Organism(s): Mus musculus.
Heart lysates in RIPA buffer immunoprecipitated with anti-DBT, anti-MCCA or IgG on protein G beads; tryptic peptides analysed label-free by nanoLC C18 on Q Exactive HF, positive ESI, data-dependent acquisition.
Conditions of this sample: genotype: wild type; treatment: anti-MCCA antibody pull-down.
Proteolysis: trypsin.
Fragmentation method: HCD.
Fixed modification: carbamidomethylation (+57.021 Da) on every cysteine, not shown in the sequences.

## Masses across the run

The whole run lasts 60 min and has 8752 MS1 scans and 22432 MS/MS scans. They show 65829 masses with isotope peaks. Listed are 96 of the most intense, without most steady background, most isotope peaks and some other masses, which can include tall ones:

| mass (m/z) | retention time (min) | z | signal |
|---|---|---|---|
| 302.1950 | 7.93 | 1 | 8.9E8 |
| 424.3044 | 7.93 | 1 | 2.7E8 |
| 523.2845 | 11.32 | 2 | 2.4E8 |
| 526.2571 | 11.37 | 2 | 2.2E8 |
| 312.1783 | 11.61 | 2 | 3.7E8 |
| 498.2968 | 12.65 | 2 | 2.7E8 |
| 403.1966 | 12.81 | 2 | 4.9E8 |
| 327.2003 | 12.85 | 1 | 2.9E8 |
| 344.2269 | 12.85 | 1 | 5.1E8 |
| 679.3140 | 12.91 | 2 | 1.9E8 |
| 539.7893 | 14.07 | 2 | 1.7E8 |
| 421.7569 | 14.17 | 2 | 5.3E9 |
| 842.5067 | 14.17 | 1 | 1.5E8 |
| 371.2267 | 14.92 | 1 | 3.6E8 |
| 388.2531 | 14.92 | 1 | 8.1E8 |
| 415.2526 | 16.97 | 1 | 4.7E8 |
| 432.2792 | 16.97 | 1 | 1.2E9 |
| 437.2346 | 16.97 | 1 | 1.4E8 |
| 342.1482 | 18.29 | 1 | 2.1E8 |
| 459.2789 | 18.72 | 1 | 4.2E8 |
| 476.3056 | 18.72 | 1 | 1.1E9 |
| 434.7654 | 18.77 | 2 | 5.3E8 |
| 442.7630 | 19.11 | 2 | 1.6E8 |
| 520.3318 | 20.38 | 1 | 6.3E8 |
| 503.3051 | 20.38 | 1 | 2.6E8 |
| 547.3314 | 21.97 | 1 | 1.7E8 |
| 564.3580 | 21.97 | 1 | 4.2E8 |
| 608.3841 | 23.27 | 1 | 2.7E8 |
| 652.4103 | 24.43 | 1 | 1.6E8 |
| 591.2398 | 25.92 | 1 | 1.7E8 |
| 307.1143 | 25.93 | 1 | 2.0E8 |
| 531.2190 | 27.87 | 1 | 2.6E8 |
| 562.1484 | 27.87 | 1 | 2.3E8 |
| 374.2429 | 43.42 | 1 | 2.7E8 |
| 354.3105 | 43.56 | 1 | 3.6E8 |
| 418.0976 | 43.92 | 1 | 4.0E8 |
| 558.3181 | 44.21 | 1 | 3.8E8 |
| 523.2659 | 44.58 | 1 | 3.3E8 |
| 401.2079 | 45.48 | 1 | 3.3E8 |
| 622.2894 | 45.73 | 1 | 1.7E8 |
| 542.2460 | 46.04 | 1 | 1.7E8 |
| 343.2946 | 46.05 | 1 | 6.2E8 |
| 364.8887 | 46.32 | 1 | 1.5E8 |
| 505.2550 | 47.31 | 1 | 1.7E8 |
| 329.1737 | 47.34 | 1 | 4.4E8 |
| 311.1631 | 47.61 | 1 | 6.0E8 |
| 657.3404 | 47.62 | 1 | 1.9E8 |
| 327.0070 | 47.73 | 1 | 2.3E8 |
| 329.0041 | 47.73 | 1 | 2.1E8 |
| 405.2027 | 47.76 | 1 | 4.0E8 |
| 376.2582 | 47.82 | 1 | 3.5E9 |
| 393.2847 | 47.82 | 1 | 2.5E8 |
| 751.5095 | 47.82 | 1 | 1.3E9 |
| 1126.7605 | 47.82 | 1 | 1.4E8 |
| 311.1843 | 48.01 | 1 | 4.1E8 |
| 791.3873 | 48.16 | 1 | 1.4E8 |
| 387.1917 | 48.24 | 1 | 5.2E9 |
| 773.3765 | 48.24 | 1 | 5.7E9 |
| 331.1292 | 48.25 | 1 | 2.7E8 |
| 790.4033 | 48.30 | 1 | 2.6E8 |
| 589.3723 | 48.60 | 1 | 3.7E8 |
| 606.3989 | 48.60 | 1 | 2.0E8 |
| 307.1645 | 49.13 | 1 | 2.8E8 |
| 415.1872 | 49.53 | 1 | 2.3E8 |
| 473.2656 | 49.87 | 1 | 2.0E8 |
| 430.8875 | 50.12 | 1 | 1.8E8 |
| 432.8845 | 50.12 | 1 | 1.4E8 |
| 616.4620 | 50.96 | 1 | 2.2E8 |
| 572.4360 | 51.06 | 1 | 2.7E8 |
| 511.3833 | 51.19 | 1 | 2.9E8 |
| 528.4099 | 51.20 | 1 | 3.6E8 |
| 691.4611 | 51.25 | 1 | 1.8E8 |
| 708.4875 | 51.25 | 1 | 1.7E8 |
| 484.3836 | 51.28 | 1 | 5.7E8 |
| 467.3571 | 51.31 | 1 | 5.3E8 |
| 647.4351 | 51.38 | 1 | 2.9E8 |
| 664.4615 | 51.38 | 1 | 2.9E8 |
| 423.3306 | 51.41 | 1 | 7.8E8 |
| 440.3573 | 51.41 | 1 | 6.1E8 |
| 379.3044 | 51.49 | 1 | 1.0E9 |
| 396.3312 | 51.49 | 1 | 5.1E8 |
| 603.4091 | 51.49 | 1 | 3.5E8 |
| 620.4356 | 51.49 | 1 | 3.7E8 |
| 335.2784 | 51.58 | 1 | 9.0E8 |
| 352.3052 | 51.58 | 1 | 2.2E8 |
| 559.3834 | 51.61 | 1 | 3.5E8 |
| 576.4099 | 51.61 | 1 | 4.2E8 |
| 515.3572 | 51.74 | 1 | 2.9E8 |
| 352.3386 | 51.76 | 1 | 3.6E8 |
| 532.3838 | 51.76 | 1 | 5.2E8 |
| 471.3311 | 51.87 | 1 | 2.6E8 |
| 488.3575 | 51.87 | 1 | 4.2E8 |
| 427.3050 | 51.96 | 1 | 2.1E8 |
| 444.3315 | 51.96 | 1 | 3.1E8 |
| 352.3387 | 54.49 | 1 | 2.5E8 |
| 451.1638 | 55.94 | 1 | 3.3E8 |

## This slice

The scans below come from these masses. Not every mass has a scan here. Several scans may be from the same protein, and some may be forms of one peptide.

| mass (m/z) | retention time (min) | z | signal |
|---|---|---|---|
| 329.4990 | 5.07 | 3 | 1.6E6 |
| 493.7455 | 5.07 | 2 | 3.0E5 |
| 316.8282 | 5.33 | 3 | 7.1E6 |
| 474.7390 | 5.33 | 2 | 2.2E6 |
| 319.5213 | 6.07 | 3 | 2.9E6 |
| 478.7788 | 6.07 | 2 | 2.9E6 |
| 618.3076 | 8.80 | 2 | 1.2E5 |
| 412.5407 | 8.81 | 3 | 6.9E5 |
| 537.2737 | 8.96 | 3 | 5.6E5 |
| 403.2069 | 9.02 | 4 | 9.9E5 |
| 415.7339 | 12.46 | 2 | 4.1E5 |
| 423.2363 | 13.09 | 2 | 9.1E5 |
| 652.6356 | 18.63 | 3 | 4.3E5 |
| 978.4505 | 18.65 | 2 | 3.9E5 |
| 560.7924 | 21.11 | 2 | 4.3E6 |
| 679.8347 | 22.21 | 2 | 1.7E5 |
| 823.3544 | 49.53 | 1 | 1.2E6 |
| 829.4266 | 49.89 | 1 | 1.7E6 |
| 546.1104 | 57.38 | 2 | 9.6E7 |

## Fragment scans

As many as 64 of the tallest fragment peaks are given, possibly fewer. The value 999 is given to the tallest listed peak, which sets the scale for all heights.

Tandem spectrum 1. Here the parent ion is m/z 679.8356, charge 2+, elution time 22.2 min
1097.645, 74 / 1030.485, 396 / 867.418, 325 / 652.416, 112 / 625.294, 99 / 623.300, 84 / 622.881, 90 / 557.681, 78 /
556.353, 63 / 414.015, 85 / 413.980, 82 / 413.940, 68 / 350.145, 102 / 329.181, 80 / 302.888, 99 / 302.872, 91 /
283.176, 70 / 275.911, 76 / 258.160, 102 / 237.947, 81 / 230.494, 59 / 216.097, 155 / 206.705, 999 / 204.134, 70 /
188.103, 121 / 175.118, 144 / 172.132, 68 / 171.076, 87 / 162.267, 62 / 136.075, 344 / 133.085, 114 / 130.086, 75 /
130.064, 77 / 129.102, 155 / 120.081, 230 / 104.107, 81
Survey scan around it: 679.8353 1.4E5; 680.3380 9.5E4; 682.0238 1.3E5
Fragment annotation:
y1 +R 175.12
y5 625.29
y7 +LE 867.42
y8 +Y 1030.49
b2 +NT 216.10
b3 +L 329.18
a2 188.10
immonium Y 136.08
First choice: NTLYLEM(diox)SSLR [probable]
From: a variant or close relative of Ighg protein (Ighg, Q91Z05)

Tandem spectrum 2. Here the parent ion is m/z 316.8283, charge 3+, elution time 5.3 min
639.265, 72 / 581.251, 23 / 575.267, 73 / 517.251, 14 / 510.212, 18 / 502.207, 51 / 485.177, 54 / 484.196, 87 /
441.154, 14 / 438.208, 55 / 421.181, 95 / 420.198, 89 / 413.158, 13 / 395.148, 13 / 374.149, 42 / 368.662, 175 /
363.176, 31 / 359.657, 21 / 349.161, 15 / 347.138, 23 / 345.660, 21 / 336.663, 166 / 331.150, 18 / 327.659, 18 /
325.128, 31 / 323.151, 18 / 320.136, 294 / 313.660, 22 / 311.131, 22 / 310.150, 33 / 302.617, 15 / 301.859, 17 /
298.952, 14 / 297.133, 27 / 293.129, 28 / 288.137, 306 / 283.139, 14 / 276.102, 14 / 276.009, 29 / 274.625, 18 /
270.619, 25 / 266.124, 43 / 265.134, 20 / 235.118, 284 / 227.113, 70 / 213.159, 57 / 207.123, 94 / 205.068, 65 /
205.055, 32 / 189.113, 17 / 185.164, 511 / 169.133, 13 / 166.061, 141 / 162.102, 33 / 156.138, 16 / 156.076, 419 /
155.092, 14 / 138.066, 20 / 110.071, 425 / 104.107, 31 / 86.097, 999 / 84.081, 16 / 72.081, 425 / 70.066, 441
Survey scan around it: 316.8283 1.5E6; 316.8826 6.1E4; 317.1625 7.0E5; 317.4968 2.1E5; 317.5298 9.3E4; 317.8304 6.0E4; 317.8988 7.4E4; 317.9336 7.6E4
Fragment annotation:
y1 +H 156.08
y2 +A 227.11
y3 +M(ox) 374.15
y4 +Q 502.21
y5 +H 639.27
y5++ 320.14
y6++ +P 368.66
b2 +LV 213.16
y1-H2O 138.07
y3-CH4SO 310.15
y4-CH4SO 438.21
y4-H2O 484.20
y4-NH3 485.18
y5-CH4SO 575.27
y5-CH4SO++ 288.14
y6-CH4SO++ 336.66
a2 185.16
int(PH-CO) 207.12
int(PH) 235.12
int(HQ) 266.12
int(QM(ox)) 276.10
int(QM(ox)A) 347.14
int(PHQ) 363.18
int(HQM(ox)) 413.16
int(PHQM(ox)) 510.21
int(PHQM(ox)A) 581.25
immonium P 70.07
immonium V 72.08
immonium L/I 86.10
immonium H 110.07
First choice: LVPHQM(ox)AH [secure]
From: Cytochrome c oxidase subunit 5B, mitochondrial (Cox5b, P19536)

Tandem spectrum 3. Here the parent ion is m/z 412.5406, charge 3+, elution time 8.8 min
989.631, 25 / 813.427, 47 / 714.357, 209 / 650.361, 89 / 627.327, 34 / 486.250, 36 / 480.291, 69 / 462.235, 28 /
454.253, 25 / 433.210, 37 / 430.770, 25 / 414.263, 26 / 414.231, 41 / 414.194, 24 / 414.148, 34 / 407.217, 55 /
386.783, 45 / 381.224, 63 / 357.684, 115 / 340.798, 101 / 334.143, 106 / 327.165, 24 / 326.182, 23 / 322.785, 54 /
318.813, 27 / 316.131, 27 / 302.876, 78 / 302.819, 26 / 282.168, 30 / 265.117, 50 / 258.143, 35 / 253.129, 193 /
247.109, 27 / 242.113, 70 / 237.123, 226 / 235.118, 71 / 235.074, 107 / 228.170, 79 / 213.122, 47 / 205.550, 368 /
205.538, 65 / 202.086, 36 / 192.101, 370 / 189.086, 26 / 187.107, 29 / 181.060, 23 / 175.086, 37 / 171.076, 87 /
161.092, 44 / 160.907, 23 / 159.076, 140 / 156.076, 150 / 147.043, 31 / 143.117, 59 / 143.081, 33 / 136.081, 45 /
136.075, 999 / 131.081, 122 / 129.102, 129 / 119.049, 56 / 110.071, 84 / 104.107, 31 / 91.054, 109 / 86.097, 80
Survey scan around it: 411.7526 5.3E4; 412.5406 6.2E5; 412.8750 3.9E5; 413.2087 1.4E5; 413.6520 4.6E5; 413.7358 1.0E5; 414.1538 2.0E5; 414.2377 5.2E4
Fragment annotation:
y1 +H 156.08
y2 +P 253.13
y3 +K 381.22
y4 +V 480.29
y5 +M(ox) 627.33
y6 +S 714.36
y6++ 357.68
y7 +V 813.43
y7++ 407.22
y9++ +SA 486.25
b2 +YT 265.12
y2-H2O 235.12
y6-CH4SO 650.36
y9-CH4SO++ 454.25
b2-H2O 247.11
b3-H2O 334.14
a2 237.12
int(SA-CO) 131.08
int(SA) 159.08
int(TS-CO) 161.09
int(TS-H2O) 171.08
int(VS) 187.11
int(TS) 189.09
int(VK) 228.17
int(SM(ox)) 235.07
int(SAV) 258.14
int(VSM(ox)V) 433.21
int(SM(ox)VK) 462.24
immonium H 110.07
immonium Y 136.08
First choice: YTSAVSM(ox)VKPH [secure]
From: Coenzyme Q-binding protein COQ10 homolog B, mitochondrial (Coq10a, E9Q3H6)

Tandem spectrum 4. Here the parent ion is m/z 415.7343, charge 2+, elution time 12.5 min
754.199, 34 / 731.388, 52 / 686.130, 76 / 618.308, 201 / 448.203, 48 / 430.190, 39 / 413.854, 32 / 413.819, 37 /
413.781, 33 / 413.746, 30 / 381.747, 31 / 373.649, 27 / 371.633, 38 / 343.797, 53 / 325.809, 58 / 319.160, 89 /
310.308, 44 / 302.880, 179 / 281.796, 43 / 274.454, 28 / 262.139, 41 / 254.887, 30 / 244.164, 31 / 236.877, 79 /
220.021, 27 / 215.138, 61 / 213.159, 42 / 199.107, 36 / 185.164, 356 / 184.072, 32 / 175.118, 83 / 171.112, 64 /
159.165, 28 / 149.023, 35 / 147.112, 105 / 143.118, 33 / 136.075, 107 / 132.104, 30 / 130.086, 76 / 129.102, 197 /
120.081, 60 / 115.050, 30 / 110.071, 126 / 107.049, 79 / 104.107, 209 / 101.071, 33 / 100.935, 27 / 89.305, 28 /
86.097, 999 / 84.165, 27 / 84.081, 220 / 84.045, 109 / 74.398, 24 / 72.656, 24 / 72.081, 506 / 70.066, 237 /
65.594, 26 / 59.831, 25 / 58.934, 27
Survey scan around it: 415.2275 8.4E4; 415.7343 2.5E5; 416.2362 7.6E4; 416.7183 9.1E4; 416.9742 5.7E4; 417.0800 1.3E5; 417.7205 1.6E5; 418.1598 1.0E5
Fragment annotation:
y1 +K 147.11
y2 +D 262.14
y3 +G 319.16
y4 +E 448.20
y6 +GL 618.31
y7 +I 731.39
b2 +VI 213.16
y1-H2O 129.10
y1-NH3 130.09
y4-H2O 430.19
a2 185.16
int(IG-CO) 143.12
int(IG) 171.11
immonium V 72.08
immonium E-H2O 84.05
immonium K-NH3 84.08
immonium L/I 86.10
First choice: VIGLEGDK [secure]
From: Mitochondrial inner membrane protease subunit 1 (Immp1l, Q9CQU8)

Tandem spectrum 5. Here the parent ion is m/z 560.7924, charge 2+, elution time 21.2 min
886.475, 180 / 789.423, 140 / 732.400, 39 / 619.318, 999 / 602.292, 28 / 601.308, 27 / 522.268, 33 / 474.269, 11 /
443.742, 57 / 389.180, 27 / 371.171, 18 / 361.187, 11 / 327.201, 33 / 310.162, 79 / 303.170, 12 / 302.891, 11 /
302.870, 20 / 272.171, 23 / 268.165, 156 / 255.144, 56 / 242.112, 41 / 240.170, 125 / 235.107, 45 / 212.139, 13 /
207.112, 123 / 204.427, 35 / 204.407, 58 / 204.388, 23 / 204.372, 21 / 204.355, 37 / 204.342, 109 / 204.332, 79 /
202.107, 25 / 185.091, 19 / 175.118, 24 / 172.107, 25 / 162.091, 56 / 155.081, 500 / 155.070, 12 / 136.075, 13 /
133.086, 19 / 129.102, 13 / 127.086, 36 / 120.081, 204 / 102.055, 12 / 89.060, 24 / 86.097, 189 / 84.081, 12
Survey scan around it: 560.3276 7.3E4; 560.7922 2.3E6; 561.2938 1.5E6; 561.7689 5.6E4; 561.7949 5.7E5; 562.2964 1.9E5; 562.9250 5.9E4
Fragment annotation:
y1 +R 175.12
y2 +P 272.17
y4 +SY 522.27
y5 +P 619.32
y5++ 310.16
y6 +I 732.40
y7 +G 789.42
y8 +P 886.48
y8++ 443.74
b2 +FS 235.11
b4 +PG 389.18
y2-NH3 255.14
y5-H2O 601.31
y5-NH3 602.29
b4-H2O 371.17
a2 207.11
a4 361.19
int(PG-CO) 127.09
int(PG) 155.08
int(SP) 185.09
int(SPG) 242.11
int(PGI) 268.17
immonium L/I 86.10
immonium F 120.08
immonium Y 136.08
First choice: FSPGIPSYPR [secure]
From: Coenzyme Q-binding protein COQ10 homolog B, mitochondrial (Coq10a, E9Q3H6)

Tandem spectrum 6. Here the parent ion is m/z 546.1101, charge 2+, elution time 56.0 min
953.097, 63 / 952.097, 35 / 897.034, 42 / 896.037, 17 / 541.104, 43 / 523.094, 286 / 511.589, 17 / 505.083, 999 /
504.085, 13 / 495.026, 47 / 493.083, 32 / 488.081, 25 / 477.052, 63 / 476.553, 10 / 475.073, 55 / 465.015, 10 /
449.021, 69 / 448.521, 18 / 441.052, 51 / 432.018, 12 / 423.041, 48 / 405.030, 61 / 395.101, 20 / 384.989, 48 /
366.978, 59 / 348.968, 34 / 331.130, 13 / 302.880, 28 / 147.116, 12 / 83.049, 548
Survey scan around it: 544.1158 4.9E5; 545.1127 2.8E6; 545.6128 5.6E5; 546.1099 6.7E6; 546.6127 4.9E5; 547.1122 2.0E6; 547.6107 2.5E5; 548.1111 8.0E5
Fragment annotation: none
First choice: not identified

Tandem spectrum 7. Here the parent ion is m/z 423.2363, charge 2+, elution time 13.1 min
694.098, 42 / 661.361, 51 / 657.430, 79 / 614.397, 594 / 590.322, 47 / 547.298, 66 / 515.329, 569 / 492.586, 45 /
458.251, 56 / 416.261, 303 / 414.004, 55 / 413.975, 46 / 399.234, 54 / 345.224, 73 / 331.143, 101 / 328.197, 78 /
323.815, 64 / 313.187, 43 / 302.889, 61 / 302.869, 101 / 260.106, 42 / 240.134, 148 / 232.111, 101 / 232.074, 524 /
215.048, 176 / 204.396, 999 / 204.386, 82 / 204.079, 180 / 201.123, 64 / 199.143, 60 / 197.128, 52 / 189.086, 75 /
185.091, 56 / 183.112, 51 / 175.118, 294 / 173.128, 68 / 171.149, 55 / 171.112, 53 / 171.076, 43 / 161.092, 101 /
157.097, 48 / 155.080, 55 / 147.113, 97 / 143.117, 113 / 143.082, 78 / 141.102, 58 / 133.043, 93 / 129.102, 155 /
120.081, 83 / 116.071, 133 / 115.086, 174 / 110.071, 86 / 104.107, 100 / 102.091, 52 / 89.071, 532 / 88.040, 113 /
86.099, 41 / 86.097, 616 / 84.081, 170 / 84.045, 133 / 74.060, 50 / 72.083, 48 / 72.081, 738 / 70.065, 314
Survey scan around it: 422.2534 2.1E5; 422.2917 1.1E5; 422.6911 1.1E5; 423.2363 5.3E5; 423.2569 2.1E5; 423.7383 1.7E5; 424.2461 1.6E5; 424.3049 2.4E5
Fragment annotation:
y1 +R 175.12
y3 +GL 345.22
y4 +A 416.26
y5 +V 515.33
y6 +V 614.40
b2 +AC 232.07
b3 +V 331.14
y3-NH3 328.20
y4-NH3 399.23
a2 204.08
int(VA-CO) 143.12
int(VA) 171.11
int(VV-CO) 171.15
int(VV) 199.14
int(CV-CO) 232.11
int(CV) 260.11
immonium V 72.08
immonium L/I 86.10
immonium C(cam) 133.04
First choice: ACVVAGLR [secure]
From: Prostamide/prostaglandin F synthase (Prxl2b, Q9DB60)

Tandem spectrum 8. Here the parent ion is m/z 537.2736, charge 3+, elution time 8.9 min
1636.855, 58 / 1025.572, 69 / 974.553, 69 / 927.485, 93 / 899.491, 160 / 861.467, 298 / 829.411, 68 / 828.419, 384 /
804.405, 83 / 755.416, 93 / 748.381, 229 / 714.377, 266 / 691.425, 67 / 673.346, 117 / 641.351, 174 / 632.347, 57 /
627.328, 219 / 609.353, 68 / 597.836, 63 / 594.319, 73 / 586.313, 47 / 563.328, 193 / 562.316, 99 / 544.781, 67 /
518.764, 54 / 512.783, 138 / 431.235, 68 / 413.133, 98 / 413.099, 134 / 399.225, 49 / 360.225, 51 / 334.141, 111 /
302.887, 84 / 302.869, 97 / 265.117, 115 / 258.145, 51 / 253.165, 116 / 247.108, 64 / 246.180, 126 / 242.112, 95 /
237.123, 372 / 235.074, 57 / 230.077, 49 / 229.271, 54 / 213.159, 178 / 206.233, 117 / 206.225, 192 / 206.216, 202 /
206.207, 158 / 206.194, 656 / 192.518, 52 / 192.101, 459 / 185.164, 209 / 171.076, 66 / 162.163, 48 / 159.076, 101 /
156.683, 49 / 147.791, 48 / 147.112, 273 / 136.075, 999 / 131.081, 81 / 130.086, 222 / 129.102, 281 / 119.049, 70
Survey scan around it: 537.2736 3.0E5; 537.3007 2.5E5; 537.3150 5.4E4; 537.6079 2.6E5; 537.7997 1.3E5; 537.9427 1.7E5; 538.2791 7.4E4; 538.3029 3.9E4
Against scan 3, the neutral mass is about 374.20 Da heavier. Recurring here: scan 3's b2. Shifted by that mass, divided by the ion's charge: that scan's y2 to 627.33 (y5 here), y3 to 755.42 (y6 here), y6++ to 544.78 (y9++ here), y7++ to 594.32 (y10++ here), y9++ to 673.35 (y12++ here).
Fragment annotation:
y1 +K 147.11
y2 +V 246.18
y5 +PHM(ox) 627.33
y6 +K 755.42
y9++ +SM(ox)V 544.78
y10++ +V 594.32
y12++ +SA 673.35
b2 +YT 265.12
y1-H2O 129.10
y1-NH3 130.09
y5-CH4SO 563.33
y6-CH4SO 691.43
y9-CH4SO++ 512.78
y10-CH4SO++ 562.32
y12-CH4SO++ 641.35
b2-H2O 247.11
b3-H2O 334.14
a2 237.12
int(SAV) 258.15
immonium Y 136.08
First choice: YTSAVSM(ox)VKPHM(ox)VK [secure]
From: Coenzyme Q-binding protein COQ10 homolog B, mitochondrial (Coq10a, E9Q3H6)
Apparently also in the isolation window: LRSEIDNVK, 2+, precursor 537.30. Ions: y3 360.23, b6 714.38, y7 804.41, b7 828.42, b8 927.49

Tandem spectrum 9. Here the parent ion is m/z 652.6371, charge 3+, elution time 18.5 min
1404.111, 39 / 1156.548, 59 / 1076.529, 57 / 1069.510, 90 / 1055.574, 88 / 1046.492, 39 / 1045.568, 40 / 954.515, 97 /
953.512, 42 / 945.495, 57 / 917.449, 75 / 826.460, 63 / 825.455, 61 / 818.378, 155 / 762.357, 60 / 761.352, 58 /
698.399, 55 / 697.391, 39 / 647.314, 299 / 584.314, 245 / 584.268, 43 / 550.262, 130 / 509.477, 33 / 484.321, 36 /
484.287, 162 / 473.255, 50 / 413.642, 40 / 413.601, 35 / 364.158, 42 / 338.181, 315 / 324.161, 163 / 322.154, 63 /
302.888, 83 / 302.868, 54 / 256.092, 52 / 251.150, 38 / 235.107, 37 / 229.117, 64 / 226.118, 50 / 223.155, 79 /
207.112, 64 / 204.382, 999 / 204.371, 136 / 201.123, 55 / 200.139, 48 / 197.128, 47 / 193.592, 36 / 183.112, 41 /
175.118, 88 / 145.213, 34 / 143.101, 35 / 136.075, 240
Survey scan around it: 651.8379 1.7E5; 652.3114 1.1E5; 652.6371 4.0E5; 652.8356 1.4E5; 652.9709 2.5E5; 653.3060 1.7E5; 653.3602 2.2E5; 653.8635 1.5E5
Fragment annotation:
y1 +R 175.12
y2 +Y 338.18
y4 +PD 550.26
y5 +P 647.31
y5++ 324.16
y6 +N 761.35
y7 +G 818.38
y8 +V 917.45
y9 +E 1046.49
b2 +ID 229.12
a2 201.12
immonium Y 136.08
First choice: IDSAATSTYEVGNPPDYR [secure]
From: Low molecular weight phosphotyrosine protein phosphatase (Acp1, Q9D358)

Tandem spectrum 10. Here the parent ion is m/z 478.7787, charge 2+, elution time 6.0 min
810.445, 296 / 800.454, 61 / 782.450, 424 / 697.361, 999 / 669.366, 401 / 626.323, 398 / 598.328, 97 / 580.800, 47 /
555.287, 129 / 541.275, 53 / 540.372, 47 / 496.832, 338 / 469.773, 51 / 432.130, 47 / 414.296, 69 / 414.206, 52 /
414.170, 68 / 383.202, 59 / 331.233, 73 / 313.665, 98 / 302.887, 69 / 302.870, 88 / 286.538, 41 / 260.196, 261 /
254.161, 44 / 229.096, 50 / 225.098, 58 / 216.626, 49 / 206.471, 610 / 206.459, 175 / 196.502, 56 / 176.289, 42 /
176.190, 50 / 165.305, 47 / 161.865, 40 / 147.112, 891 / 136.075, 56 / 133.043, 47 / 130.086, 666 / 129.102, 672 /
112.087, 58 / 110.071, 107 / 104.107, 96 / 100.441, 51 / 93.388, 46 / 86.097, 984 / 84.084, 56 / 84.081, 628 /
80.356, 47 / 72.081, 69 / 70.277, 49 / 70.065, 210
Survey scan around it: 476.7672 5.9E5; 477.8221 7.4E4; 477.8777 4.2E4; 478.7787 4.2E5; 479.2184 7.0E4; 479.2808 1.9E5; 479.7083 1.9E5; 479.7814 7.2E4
Fragment annotation:
y1 +K 147.11
y2 +L 260.20
y3 +A 331.23
y8 800.45
b2 +RP 254.16
b3 +E 383.20
b5 +TA 555.29
b6 +A 626.32
b6++ 313.67
b7 +A 697.36
b8 +L 810.45
y1-H2O 129.10
y1-NH3 130.09
a6 598.33
a7 669.37
a8 782.45
parent-H2O++ 469.77
immonium P 70.07
immonium K-NH3 84.08
immonium L/I 86.10
immonium R-NH3 112.09
First choice: RPETAAALK [secure]
From: Small ribosomal subunit protein bS6m (Mrps6, P58064)

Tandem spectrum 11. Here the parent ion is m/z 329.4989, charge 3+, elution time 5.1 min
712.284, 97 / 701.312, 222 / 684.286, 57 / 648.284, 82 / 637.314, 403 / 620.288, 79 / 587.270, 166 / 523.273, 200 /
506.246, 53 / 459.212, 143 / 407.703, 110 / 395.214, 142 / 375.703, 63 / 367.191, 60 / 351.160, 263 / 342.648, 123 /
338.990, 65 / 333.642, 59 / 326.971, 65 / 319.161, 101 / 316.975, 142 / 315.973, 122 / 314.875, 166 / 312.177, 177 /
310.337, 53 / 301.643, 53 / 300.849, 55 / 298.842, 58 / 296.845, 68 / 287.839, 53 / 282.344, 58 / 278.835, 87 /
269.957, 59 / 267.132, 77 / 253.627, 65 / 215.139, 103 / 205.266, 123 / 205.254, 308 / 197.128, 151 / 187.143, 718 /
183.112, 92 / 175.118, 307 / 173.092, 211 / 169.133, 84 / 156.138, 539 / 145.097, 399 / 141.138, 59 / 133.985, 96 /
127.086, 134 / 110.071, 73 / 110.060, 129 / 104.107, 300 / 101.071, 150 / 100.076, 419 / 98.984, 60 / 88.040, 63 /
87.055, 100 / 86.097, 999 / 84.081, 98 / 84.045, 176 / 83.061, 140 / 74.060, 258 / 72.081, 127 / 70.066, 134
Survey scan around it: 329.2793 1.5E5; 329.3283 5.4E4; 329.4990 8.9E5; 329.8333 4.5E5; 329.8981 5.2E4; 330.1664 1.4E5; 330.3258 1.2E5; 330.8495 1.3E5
Fragment annotation:
y1 +R 175.12
y2 +H 312.18
y3 +M(ox) 459.21
y4 +Q 587.27
y5 +N 701.31
y5++ 351.16
y6++ +L 407.70
b2 +AT 173.09
y3-CH4SO 395.21
y4-CH4SO 523.27
y5-CH4SO 637.31
y5-NH3 684.29
y5-CH4SO++ 319.16
y5-NH3++ 342.65
y6-CH4SO++ 375.70
a2 145.10
immonium T 74.06
immonium Q-NH3 84.05
immonium L/I 86.10
immonium N 87.06
immonium Q 101.07
immonium H 110.07
First choice: ATLNQM(ox)HR [secure]
From: Small ribosomal subunit protein uS12m (Mrps12, O35680)

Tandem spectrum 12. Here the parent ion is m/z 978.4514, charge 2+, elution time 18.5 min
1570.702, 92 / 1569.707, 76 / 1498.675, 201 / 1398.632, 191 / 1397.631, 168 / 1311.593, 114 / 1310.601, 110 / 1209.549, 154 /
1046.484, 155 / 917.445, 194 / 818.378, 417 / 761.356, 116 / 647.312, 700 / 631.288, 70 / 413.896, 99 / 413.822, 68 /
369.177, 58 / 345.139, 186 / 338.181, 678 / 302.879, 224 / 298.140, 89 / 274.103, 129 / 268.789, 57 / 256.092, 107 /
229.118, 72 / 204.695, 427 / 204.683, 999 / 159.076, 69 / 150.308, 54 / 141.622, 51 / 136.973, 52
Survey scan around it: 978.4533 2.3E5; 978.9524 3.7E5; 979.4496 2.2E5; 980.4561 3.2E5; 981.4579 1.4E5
Same neutral mass as scan 9, at another charge and at about the same time. The peaks in common include scan 9's b2, y2, y5, y6, y7, y8 and y9.
Fragment annotation:
y2 +YR 338.18
y5 +PPD 647.31
y6 +N 761.36
y7 +G 818.38
y8 +V 917.45
y9 +E 1046.48
y10 +Y 1209.55
y11 +T 1310.60
y12 +S 1397.63
y13 +T 1498.68
y14 +A 1569.71
b2 +ID 229.12
b3-H2O 298.14
b4-H2O 369.18
int(SA) 159.08
int(DSA-H2O) 256.09
int(DSA) 274.10
int(DSAA) 345.14
y12 isotope 1398.63
y14 isotope 1570.70
First choice: IDSAATSTYEVGNPPDYR [secure]
From: Low molecular weight phosphotyrosine protein phosphatase (Acp1, Q9D358)

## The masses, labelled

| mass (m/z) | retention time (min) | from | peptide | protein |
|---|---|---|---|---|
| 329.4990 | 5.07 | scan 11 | ATLNQM(ox)HR | Mrps12 |
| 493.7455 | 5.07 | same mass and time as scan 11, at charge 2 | ATLNQM(ox)HR | Mrps12 |
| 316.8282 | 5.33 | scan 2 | LVPHQM(ox)AH | Cox5b |
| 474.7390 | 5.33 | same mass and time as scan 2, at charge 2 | LVPHQM(ox)AH | Cox5b |
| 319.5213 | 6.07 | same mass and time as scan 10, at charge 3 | RPETAAALK | Mrps6 |
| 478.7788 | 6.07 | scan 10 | RPETAAALK | Mrps6 |
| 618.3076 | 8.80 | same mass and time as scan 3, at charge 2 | YTSAVSM(ox)VKPH | Coq10a |
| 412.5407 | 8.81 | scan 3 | YTSAVSM(ox)VKPH | Coq10a |
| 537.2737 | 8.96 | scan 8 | YTSAVSM(ox)VKPHM(ox)VK | Coq10a |
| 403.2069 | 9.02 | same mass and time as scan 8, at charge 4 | YTSAVSM(ox)VKPHM(ox)VK | Coq10a |
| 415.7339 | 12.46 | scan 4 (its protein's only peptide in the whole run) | VIGLEGDK | Immp1l (rests on one peptide) |
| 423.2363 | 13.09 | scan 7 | ACVVAGLR | Prxl2b |
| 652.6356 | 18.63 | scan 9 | IDSAATSTYEVGNPPDYR | Acp1 |
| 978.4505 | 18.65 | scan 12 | IDSAATSTYEVGNPPDYR | Acp1 |
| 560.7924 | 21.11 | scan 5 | FSPGIPSYPR | Coq10a |
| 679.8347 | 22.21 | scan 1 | NTLYLEM(diox)SSLR | a variant or close relative of Ighg |
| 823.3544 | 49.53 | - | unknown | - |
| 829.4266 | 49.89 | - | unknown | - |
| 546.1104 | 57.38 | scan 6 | unknown | - |

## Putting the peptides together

- Scans 3, 5 and 8: 3 peptides of Coenzyme Q-binding protein COQ10 homolog B, mitochondrial (Coq10a, E9Q3H6). These scans cover residues 157-170 and 188-197 of its 259 residues.